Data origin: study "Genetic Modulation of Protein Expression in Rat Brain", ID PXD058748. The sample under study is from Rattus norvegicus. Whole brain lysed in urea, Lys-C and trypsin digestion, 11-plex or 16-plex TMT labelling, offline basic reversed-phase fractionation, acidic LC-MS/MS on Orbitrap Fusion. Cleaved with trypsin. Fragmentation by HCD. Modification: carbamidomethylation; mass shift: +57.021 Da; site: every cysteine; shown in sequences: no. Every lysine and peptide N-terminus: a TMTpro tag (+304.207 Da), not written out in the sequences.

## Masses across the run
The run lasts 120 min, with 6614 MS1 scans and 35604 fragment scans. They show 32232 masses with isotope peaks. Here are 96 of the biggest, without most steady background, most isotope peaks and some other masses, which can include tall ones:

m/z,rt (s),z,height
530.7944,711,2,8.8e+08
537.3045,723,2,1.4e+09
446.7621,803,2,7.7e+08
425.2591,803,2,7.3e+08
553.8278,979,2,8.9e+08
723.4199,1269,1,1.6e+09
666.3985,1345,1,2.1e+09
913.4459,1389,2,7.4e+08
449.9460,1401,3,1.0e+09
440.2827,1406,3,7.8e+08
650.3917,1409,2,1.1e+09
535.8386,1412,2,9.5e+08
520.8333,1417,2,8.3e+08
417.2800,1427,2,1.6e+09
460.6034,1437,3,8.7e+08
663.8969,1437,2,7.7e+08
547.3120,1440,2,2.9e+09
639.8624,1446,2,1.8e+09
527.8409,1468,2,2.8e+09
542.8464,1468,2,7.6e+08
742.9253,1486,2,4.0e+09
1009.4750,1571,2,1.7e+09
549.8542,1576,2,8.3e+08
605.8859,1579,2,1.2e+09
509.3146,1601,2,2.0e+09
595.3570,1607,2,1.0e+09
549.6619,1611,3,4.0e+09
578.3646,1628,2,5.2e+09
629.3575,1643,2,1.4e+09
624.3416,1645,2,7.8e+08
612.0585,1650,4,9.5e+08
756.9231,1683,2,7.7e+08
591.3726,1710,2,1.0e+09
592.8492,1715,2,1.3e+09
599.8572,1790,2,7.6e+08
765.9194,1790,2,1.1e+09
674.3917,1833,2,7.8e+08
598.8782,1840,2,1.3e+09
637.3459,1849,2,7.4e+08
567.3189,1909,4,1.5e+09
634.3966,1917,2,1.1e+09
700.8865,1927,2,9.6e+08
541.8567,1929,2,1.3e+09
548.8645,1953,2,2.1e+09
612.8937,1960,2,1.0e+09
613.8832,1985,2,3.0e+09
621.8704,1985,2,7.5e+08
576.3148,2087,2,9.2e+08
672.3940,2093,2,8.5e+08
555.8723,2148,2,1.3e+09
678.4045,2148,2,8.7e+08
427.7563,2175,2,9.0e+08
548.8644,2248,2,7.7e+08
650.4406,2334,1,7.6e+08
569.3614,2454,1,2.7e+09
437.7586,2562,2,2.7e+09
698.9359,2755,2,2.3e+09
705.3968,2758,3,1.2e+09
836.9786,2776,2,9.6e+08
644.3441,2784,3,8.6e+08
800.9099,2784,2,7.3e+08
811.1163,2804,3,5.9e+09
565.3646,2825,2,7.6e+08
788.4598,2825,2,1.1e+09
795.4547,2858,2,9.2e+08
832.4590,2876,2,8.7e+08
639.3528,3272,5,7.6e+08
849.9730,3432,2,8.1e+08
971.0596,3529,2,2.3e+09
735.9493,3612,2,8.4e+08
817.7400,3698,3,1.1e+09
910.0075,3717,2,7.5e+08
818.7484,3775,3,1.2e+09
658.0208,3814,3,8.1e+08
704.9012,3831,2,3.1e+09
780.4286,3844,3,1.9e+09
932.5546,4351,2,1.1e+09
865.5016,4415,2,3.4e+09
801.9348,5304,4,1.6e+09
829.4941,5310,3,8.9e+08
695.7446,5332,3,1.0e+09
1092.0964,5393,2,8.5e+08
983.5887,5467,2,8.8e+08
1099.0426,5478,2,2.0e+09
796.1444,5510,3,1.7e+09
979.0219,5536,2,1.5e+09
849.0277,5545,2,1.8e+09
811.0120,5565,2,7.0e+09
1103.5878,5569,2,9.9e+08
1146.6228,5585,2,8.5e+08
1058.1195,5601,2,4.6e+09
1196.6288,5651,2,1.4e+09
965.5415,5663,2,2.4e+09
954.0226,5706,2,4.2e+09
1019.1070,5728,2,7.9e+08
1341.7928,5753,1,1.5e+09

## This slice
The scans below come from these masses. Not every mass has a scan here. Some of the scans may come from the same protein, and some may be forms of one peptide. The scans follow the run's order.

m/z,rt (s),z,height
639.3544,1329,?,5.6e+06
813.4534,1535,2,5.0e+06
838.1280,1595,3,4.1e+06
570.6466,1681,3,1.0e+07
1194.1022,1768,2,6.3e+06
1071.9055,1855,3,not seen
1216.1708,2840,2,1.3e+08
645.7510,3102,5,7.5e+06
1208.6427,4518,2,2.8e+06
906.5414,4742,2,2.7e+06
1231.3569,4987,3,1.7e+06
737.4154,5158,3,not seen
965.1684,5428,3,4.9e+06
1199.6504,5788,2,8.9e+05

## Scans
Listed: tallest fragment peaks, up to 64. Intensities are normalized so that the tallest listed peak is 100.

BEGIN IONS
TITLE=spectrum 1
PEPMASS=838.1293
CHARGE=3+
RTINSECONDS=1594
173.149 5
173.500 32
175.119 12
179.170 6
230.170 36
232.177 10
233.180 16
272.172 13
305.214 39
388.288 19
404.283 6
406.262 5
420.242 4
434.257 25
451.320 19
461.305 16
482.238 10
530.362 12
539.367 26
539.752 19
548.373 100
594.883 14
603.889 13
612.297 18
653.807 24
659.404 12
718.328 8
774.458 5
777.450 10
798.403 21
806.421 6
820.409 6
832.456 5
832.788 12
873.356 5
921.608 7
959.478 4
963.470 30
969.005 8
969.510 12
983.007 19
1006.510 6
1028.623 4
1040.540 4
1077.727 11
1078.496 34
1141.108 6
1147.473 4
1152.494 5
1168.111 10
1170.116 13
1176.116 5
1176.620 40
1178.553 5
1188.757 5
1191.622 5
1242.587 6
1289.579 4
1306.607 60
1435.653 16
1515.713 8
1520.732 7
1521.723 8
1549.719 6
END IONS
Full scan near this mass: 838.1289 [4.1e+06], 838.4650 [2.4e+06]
Assignment: EEREDDIDEPKPK
Certainty: 99%
Source protein: Cell division cycle and apoptosis regulator protein 1 (Ccar1, D4A2P1)
Fragment ions:
305.21 → cleaved tag
406.26 → a1
434.26 → b1
451.32 → y1
482.24 → b5^2
530.36 → y2-H2O
539.37 → y4^2
539.75 → b6^2
548.37 → y2
594.88 → y5-H2O^2
603.89 → y5^2
653.81 → b8^2
659.40 → int. EPK
718.33 → b9^2
832.46 → precursor-NH3^3
832.79 → precursor-NH3^3 M+1
963.47 → b5
983.01 → b11^2
1077.73 → y4
1078.50 → b6
1188.76 → y5-H2O
1289.58 → b8-NH3
1306.61 → b8
1435.65 → b9

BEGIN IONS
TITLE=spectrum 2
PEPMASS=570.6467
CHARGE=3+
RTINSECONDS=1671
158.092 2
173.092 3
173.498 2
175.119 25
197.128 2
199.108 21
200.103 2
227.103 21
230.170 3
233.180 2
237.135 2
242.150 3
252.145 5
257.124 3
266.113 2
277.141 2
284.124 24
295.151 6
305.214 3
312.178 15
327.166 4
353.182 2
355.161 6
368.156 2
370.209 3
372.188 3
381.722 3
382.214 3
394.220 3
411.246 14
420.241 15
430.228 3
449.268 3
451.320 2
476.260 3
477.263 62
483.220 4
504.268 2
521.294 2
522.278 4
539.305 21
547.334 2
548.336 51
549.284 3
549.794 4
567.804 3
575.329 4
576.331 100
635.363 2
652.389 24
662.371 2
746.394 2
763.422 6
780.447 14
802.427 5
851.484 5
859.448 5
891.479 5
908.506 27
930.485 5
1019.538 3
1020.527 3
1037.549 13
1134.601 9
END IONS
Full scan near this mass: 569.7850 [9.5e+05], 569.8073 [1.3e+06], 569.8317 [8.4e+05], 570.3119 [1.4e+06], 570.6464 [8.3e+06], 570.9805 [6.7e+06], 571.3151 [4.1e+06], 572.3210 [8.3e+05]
Assignment: DGVPEGAQLQVHR
Certainty: 99%
Source protein: Y-box-binding protein 3 (Ybx3, Q62764)
Fragment ions:
158.09 → y1-NH3
175.12 → y1
197.13 → int. VP
199.11 → int. PE-CO
200.10 → int. AQ
227.10 → int. PE
237.14 → int. VH
242.15 → int. QL
257.12 → int. GAQ
266.11 → int. PEG-H2O
284.12 → int. PEG
295.15 → y2-NH3
305.21 → cleaved tag
312.18 → y2
355.16 → int. PEGA
370.21 → int. QLQ
382.21 → y6-NH3^2
394.22 → y3-NH3
411.25 → y3
420.24 → b1
449.27 → a2
477.26 → b2
483.22 → int. PEGAQ
521.29 → y4-H2O
522.28 → y4-NH3
539.31 → y4
548.34 → a3
567.80 → y10^2
576.33 → b3
635.36 → y5-NH3
652.39 → y5
763.42 → y6-NH3
780.45 → y6
802.43 → b5
851.48 → y7
859.45 → b6
891.48 → y8-NH3
908.51 → y8
930.49 → b7
1019.54 → y9-H2O
1020.53 → y9-NH3
1037.55 → y9
1134.60 → y10

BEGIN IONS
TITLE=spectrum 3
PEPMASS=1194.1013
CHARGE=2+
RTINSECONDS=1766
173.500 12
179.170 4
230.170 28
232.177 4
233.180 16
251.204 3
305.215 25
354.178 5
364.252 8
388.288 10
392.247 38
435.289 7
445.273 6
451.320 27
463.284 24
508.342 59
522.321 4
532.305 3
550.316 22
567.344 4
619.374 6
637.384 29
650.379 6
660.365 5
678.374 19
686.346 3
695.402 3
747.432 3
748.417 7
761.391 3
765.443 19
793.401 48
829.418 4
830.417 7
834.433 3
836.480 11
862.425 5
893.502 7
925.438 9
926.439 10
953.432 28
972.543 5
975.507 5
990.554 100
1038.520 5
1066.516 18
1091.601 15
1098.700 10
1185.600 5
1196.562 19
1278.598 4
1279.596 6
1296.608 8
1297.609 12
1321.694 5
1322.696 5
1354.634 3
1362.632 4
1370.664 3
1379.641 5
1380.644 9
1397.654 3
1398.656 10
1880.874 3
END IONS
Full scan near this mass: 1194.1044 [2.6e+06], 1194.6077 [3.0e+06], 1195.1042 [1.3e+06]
Assignment: SASQDCIETTPGAQEGK
Certainty: 99%
Source protein: Amyloid-beta A4 precursor protein-binding family A member 2 (Apba2, O35431)
Fragment ions:
305.22 → cleaved tag
354.18 → int. PGAQ
364.25 → a1
392.25 → b1
435.29 → a2
445.27 → b2-H2O
451.32 → y1
463.28 → b2
508.34 → y2
522.32 → a3
532.31 → b3-H2O
550.32 → b3
619.37 → y3-H2O
637.38 → y3
650.38 → a4
660.37 → b4-H2O
678.37 → b4
747.43 → y4-H2O
748.42 → y4-NH3
765.44 → y4
793.40 → b5
836.48 → y5
893.50 → y6
925.44 → a6
926.44 → a6 M+1
953.43 → b6
972.54 → y7-H2O
990.55 → y7
1038.52 → a7
1066.52 → b7
1091.60 → y8
1185.60 → precursor-NH3^2
1278.60 → b9-H2O
1296.61 → b9
1297.61 → b9 M+1
1321.69 → y10
1322.70 → y10 M+1
1379.64 → b10-H2O
1397.65 → b10

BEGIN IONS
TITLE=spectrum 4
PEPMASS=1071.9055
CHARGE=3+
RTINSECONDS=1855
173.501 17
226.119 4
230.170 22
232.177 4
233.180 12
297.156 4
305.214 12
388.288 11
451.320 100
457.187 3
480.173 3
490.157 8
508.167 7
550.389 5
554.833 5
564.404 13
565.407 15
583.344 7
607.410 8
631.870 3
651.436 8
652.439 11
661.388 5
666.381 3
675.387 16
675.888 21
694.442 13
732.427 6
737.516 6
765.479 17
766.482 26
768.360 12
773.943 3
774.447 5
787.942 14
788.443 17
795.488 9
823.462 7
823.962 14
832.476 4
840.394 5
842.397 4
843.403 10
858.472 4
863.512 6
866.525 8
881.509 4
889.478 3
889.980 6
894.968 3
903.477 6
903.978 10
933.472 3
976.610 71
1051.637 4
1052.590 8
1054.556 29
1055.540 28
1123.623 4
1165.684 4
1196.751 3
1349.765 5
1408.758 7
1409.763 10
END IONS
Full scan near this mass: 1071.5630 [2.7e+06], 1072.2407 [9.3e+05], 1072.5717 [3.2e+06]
Assignment: KGEQGGPSPQACPSTAGEATSGVK
Certainty: 99%
Source protein: Translation initiation factor eIF2B subunit delta (Eif2b4, Q63186)
Fragment ions:
297.16 → int. PQA
305.21 → cleaved tag
451.32 → y1
457.19 → int. PQAC
550.39 → y2
554.83 → b5^2
583.34 → b6^2
607.41 → y3
631.87 → b7^2
666.38 → b8-H2O^2
675.39 → b8^2
675.89 → b8^2 M+1
694.44 → y4
737.52 → b1
787.94 → b10^2
788.44 → b10^2 M+1
795.49 → y5
823.46 → b11^2
823.96 → b11^2 M+1
866.53 → y6
894.97 → b12-NH3^2
903.48 → b12^2
903.98 → b12^2 M+1
1051.64 → b4
1052.59 → y8
1123.62 → y9
1165.68 → b6
1349.77 → b8
1408.76 → y12
1409.76 → y12 M+1

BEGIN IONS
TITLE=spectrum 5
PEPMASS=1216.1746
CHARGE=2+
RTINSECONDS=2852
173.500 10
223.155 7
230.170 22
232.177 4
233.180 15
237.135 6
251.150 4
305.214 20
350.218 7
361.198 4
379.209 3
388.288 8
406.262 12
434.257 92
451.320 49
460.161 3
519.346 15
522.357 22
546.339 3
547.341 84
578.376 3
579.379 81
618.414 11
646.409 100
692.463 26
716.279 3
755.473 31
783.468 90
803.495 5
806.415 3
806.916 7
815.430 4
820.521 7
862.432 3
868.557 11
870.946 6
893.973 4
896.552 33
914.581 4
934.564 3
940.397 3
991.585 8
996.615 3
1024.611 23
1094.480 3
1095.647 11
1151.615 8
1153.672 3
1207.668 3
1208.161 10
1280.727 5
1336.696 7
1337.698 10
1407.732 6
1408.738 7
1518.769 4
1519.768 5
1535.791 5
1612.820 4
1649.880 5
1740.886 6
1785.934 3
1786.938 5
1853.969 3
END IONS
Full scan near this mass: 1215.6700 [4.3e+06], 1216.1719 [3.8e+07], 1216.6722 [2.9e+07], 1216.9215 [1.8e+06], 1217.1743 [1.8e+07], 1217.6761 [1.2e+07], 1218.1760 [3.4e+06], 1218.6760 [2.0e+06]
Assignment: EIVHIQAGQCGNQIGAK
Certainty: 50%
Alternative assignments: EIVHLQAGQCGNQIGAK (50%)
Source protein: Tubulin beta-2A chain (Tubb2a, P85108) (or a close relative)
Fragment ions for the leading candidate:
223.16 → int. HI-CO
237.14 → int. VH
251.15 → int. HI
305.21 → cleaved tag
350.22 → int. IVH
379.21 → int. HIQ
406.26 → a1
434.26 → b1
451.32 → y1
460.16 → int. QCGN
519.35 → a2
522.36 → y2
547.34 → b2
579.38 → y3
618.41 → a3
646.41 → b3
692.46 → y4
755.47 → a4
783.47 → b4
803.50 → y5-NH3
806.42 → b12^2
820.52 → y5
868.56 → a5
896.55 → b5
934.56 → y6
991.59 → y7
996.62 → a6
1024.61 → b6
1095.65 → b7
1151.62 → y8
1207.67 → precursor-NH3^2
1280.73 → b9
1336.70 → y10
1337.70 → y10 M+1
1407.73 → y11
1408.74 → y11 M+1
1518.77 → y12-NH3
1519.77 → y12-NH3 M+1
1535.79 → y12
1785.93 → y14
1786.94 → y14 M+1

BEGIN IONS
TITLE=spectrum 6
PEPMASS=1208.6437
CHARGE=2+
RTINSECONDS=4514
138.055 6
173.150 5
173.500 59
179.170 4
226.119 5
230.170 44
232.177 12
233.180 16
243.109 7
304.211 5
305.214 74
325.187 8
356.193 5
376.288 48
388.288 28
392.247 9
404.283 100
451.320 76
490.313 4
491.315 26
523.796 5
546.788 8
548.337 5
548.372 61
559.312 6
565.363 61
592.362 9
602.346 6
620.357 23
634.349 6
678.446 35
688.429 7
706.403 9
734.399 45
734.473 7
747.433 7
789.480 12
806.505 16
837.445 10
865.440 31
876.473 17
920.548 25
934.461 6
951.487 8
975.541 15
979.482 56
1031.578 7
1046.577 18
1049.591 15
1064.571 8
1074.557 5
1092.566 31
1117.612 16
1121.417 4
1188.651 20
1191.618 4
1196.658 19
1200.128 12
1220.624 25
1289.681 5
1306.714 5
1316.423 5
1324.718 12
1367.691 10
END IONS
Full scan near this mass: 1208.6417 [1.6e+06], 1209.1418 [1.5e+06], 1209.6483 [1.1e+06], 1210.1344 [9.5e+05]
Assignment: VSENMNLQFENQLNK
Certainty: 99%
Source protein: Cell division cycle and apoptosis regulator protein 1 (Ccar1, D4A2P1)
Fragment ions:
243.11 → int. NQ
305.21 → cleaved tag
356.19 → int. NLQ
376.29 → a1
404.28 → b1
451.32 → y1
491.32 → b2
548.34 → y2-NH3
565.36 → y2
592.36 → a3
602.35 → b3-H2O
620.36 → b3
678.45 → y3
706.40 → a4
734.40 → b4
789.48 → y4-NH3
806.51 → y4
837.45 → a5
865.44 → b5
920.55 → y5
951.49 → a6
979.48 → b6
1031.58 → y6-H2O
1049.59 → y6
1064.57 → a7
1074.56 → b7-H2O
1092.57 → b7
1196.66 → y7
1200.13 → precursor-NH3^2
1220.62 → b8
1306.71 → y8-H2O
1324.72 → y8
1367.69 → b9

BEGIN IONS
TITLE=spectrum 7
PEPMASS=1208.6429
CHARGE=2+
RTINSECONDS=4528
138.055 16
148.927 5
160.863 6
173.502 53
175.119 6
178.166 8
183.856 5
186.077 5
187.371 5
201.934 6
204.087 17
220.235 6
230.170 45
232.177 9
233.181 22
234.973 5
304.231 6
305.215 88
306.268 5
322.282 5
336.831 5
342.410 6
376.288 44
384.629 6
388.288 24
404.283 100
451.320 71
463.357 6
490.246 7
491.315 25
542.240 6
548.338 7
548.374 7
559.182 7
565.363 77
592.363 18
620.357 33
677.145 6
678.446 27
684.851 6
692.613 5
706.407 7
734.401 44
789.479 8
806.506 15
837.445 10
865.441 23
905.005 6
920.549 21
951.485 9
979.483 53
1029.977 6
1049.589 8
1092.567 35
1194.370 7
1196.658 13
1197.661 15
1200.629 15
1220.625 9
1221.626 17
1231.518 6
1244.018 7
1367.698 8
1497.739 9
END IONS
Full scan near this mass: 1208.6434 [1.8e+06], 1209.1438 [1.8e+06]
The same precursor as scan 6 and at about the same time. The peaks in common include that scan's b9, y1, y2, y3, y4, y5, y6 and y7.
Assignment: VSENMNLQFENQLNK
Certainty: 99%
Source protein: Cell division cycle and apoptosis regulator protein 1 (Ccar1, D4A2P1)
Fragment ions:
305.22 → cleaved tag
376.29 → a1
404.28 → b1
451.32 → y1
491.32 → b2
548.34 → y2-NH3
565.36 → y2
592.36 → a3
620.36 → b3
678.45 → y3
706.41 → a4
734.40 → b4
789.48 → y4-NH3
806.51 → y4
837.45 → a5
865.44 → b5
920.55 → y5
951.49 → a6
979.48 → b6
1049.59 → y6
1092.57 → b7
1196.66 → y7
1197.66 → y7 M+1
1220.63 → b8
1367.70 → b9

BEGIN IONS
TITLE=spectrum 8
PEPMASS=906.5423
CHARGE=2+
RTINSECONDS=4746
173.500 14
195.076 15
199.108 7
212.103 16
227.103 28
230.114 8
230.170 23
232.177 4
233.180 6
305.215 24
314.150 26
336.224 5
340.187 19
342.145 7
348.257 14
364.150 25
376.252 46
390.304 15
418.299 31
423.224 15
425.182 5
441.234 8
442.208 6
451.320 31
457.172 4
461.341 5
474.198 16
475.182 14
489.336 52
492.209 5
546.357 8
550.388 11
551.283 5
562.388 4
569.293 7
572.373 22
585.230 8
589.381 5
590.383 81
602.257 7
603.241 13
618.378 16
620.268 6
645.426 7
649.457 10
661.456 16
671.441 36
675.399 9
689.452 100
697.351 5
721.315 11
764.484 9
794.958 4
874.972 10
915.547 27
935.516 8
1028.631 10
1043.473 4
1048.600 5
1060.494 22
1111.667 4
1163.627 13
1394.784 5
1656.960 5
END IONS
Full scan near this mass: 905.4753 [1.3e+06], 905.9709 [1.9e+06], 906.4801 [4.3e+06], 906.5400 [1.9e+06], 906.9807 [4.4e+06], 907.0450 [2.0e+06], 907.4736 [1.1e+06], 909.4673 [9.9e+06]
Assignment: IAEGPYIDVVK
Certainty: 99%
Source protein: Sorting nexin 14 (Snx14, A0A8I6AT69)
Fragment ions:
305.22 → cleaved tag
390.30 → a1
418.30 → b1
451.32 → y1
461.34 → a2
489.34 → b2
550.39 → y2
590.38 → a3
618.38 → b3
649.46 → y3
675.40 → b4
764.48 → y4
935.52 → b6
1048.60 → b7
1163.63 → b8
1394.78 → y10

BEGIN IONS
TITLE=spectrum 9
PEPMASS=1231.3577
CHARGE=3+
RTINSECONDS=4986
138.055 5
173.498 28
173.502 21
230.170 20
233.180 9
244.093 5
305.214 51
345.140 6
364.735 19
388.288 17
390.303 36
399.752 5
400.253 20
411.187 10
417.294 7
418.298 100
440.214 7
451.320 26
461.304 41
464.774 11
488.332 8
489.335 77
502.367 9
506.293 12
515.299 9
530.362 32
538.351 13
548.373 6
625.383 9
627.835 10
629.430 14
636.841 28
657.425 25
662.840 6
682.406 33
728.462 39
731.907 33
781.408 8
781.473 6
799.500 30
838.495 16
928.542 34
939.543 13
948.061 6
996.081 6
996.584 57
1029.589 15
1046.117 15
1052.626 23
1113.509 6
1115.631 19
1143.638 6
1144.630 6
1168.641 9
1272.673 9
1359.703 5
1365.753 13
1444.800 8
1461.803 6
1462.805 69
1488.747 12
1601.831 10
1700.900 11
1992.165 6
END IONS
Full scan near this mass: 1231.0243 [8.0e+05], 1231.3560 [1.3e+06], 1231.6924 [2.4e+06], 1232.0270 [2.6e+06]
Assignment: IAPAAAETNESEIVPKPPTDLTGVGSSK
Certainty: 99%
Source protein: Uncharacterized protein RGD1310509_predicted (Ccp110, A6I8I5)
Fragment ions:
244.09 → int. NE
305.21 → cleaved tag
345.14 → int. ETN
390.30 → a1
411.19 → int. PPTD
418.30 → b1
440.21 → int. PAAAE
451.32 → y1
489.34 → b2
502.37 → int. PK-CO
530.36 → int. PK
538.35 → y2
625.38 → y3
629.43 → a4
657.43 → b4
682.41 → y4
728.46 → b5
731.91 → y12^2
781.47 → y5
799.50 → b6
838.50 → y6
928.54 → b7
939.54 → y7
948.06 → y13^2
996.58 → y14^2
1029.59 → b8
1046.12 → y15^2
1052.63 → y8
1115.63 → b16^2
1143.64 → b9
1272.67 → b10
1359.70 → b11
1365.75 → y11
1444.80 → y12-H2O
1462.81 → y12
1488.75 → b12
1601.83 → b13
1700.90 → b14
1992.17 → y14

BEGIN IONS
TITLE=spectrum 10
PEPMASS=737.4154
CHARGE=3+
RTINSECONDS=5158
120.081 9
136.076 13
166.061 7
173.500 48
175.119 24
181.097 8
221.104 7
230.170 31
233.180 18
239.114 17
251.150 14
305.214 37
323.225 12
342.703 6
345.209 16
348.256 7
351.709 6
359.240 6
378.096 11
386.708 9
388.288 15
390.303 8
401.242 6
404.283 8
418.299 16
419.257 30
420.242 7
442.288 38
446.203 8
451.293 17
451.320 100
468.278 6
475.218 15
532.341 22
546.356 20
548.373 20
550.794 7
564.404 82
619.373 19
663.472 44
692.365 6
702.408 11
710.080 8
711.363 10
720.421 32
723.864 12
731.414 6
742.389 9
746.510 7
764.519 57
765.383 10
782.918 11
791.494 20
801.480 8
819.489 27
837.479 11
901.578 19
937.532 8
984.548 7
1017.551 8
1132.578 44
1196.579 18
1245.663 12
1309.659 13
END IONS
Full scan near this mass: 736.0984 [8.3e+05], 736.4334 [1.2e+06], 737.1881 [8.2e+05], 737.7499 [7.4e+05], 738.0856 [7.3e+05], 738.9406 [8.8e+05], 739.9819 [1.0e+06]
Assignment: NLSTVM(ox)DDIHTVLK
Certainty: 99%
Source protein: Cell division cycle and apoptosis regulator protein 1 (Ccar1, D4A2P1)
Fragment ions:
221.10 → int. HT-H2O
239.11 → int. HT
251.15 → int. IH
305.21 → cleaved tag
378.10 → int. M(ox)DD
401.24 → int. LSTV
419.26 → b1
442.29 → y5-H2O^2
451.29 → y5^2
451.32 → y1
532.34 → b2
564.40 → y2
619.37 → b3
663.47 → y3
702.41 → b4-H2O
720.42 → b4
723.86 → b10^2
731.41 → precursor-H2O^3
746.51 → y4-H2O
764.52 → y4
765.38 → b11-H2O^2
791.49 → a5
801.48 → b5-H2O
819.49 → b5
901.58 → y5
1017.55 → b7-CH4SO
1132.58 → b8-CH4SO
1196.58 → b8
1245.66 → b9-CH4SO
1309.66 → b9

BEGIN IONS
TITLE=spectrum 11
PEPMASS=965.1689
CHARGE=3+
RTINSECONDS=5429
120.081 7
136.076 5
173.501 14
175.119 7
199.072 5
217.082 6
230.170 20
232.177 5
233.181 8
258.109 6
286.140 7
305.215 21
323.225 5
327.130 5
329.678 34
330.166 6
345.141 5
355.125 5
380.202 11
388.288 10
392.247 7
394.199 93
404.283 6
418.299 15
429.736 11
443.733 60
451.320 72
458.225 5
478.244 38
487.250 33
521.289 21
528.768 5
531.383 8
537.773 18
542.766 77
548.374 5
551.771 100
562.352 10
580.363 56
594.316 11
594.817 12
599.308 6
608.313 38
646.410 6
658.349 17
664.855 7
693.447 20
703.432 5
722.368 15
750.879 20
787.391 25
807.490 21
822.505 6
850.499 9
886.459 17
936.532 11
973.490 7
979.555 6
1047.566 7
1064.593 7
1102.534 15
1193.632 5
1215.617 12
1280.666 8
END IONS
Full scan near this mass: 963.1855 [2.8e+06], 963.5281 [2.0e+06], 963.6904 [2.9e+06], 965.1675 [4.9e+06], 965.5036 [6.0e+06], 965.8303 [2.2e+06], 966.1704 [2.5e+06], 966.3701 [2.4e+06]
Assignment: SEHEVSEIIDGLSEQENLEK
Certainty: 99%
Source protein: Nuclear receptor co-repressor 2 (Ncor2, A0A0G2JU91)
Fragment ions:
199.07 → int. SE-H2O
217.08 → int. SE
258.11 → int. EQ
286.14 → int. IDG
305.22 → cleaved tag
327.13 → int. SEQ-H2O
329.68 → b3^2
330.17 → int. SEI
345.14 → int. SEQ
392.25 → b1
394.20 → b4^2
443.73 → b5^2
451.32 → y1
458.23 → int. LSEQ
478.24 → b6-H2O^2
487.25 → b6^2
521.29 → b2
542.77 → b7-H2O^2
551.77 → b7^2
562.35 → y2-H2O
580.36 → y2
599.31 → b8-H2O^2
608.31 → b8^2
658.35 → b3
664.86 → b9^2
693.45 → y3
722.37 → b10^2
750.88 → b11^2
787.39 → b4
807.49 → y4
886.46 → b5
936.53 → y5
973.49 → b6
1047.57 → y6-NH3
1064.59 → y6
1102.53 → b7
1193.63 → y7
1215.62 → b8
1280.67 → y8

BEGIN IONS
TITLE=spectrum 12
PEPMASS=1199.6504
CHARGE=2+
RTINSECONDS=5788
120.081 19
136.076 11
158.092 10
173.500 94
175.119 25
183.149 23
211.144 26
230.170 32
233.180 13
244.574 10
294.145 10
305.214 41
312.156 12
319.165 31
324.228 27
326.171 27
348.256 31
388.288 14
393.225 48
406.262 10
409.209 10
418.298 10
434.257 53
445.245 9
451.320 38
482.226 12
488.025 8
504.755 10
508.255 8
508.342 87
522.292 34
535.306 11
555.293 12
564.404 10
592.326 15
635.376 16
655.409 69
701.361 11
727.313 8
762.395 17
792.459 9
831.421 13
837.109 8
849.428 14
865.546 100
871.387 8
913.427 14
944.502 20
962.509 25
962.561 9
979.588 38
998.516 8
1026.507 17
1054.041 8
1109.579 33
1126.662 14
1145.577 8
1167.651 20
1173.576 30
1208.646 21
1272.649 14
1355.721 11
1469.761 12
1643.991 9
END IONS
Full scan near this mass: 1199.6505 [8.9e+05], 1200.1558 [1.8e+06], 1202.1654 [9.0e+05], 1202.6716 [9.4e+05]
Assignment: ETGM(ox)SSLFVFNPIFGK
Certainty: 99%
Source protein: ER membrane protein complex subunit 1 (Emc1, A0A8I5ZYA8)
Fragment ions:
120.08 → imm(F)
305.21 → cleaved tag
406.26 → a1
434.26 → b1
451.32 → y1
508.26 → int. FVFN
508.34 → y2
535.31 → b2
592.33 → b3
655.41 → y3
762.40 → b5-CH4SO
849.43 → b6-CH4SO
865.55 → y5
913.43 → b6
962.51 → b7-CH4SO
962.56 → y6-NH3
979.59 → y6
998.52 → a7
1026.51 → b7
1109.58 → b8-CH4SO
1126.66 → y7
1145.58 → a8
1167.65 → precursor-CH4SO^2
1173.58 → b8
1208.65 → b9-CH4SO
1272.65 → b9
1355.72 → b10-CH4SO
1469.76 → b11-CH4SO

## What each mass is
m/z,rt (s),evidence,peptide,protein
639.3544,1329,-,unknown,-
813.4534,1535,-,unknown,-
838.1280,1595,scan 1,EEREDDIDEPKPK,Ccar1
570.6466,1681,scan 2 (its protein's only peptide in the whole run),DGVPEGAQLQVHR,Ybx3 (rests on one peptide)
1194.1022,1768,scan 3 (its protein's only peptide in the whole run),SASQDCIETTPGAQEGK,Apba2 (rests on one peptide)
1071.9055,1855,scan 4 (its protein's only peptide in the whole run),KGEQGGPSPQACPSTAGEATSGVK,Eif2b4 (rests on one peptide)
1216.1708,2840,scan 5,EIVHIQAGQCGNQIGAK (I or L uncertain),Tubb2a (or a close relative)
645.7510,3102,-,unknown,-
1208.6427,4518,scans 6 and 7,VSENMNLQFENQLNK,Ccar1
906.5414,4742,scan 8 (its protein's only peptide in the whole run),IAEGPYIDVVK,Snx14 (rests on one peptide)
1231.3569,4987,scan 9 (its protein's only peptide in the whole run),IAPAAAETNESEIVPKPPTDLTGVGSSK,Ccp110 (rests on one peptide)
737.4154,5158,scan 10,NLSTVM(ox)DDIHTVLK,Ccar1
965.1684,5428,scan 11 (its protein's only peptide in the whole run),SEHEVSEIIDGLSEQENLEK,Ncor2 (rests on one peptide)
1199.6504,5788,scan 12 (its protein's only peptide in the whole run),ETGM(ox)SSLFVFNPIFGK,Emc1 (rests on one peptide)

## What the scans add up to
- Scans 1, 6, 7 and 10: 3 peptides of Cell division cycle and apoptosis regulator protein 1 (Ccar1, D4A2P1). These scans cover residues 813-825, 1106-1120 and 1124-1137 of its 1157 residues.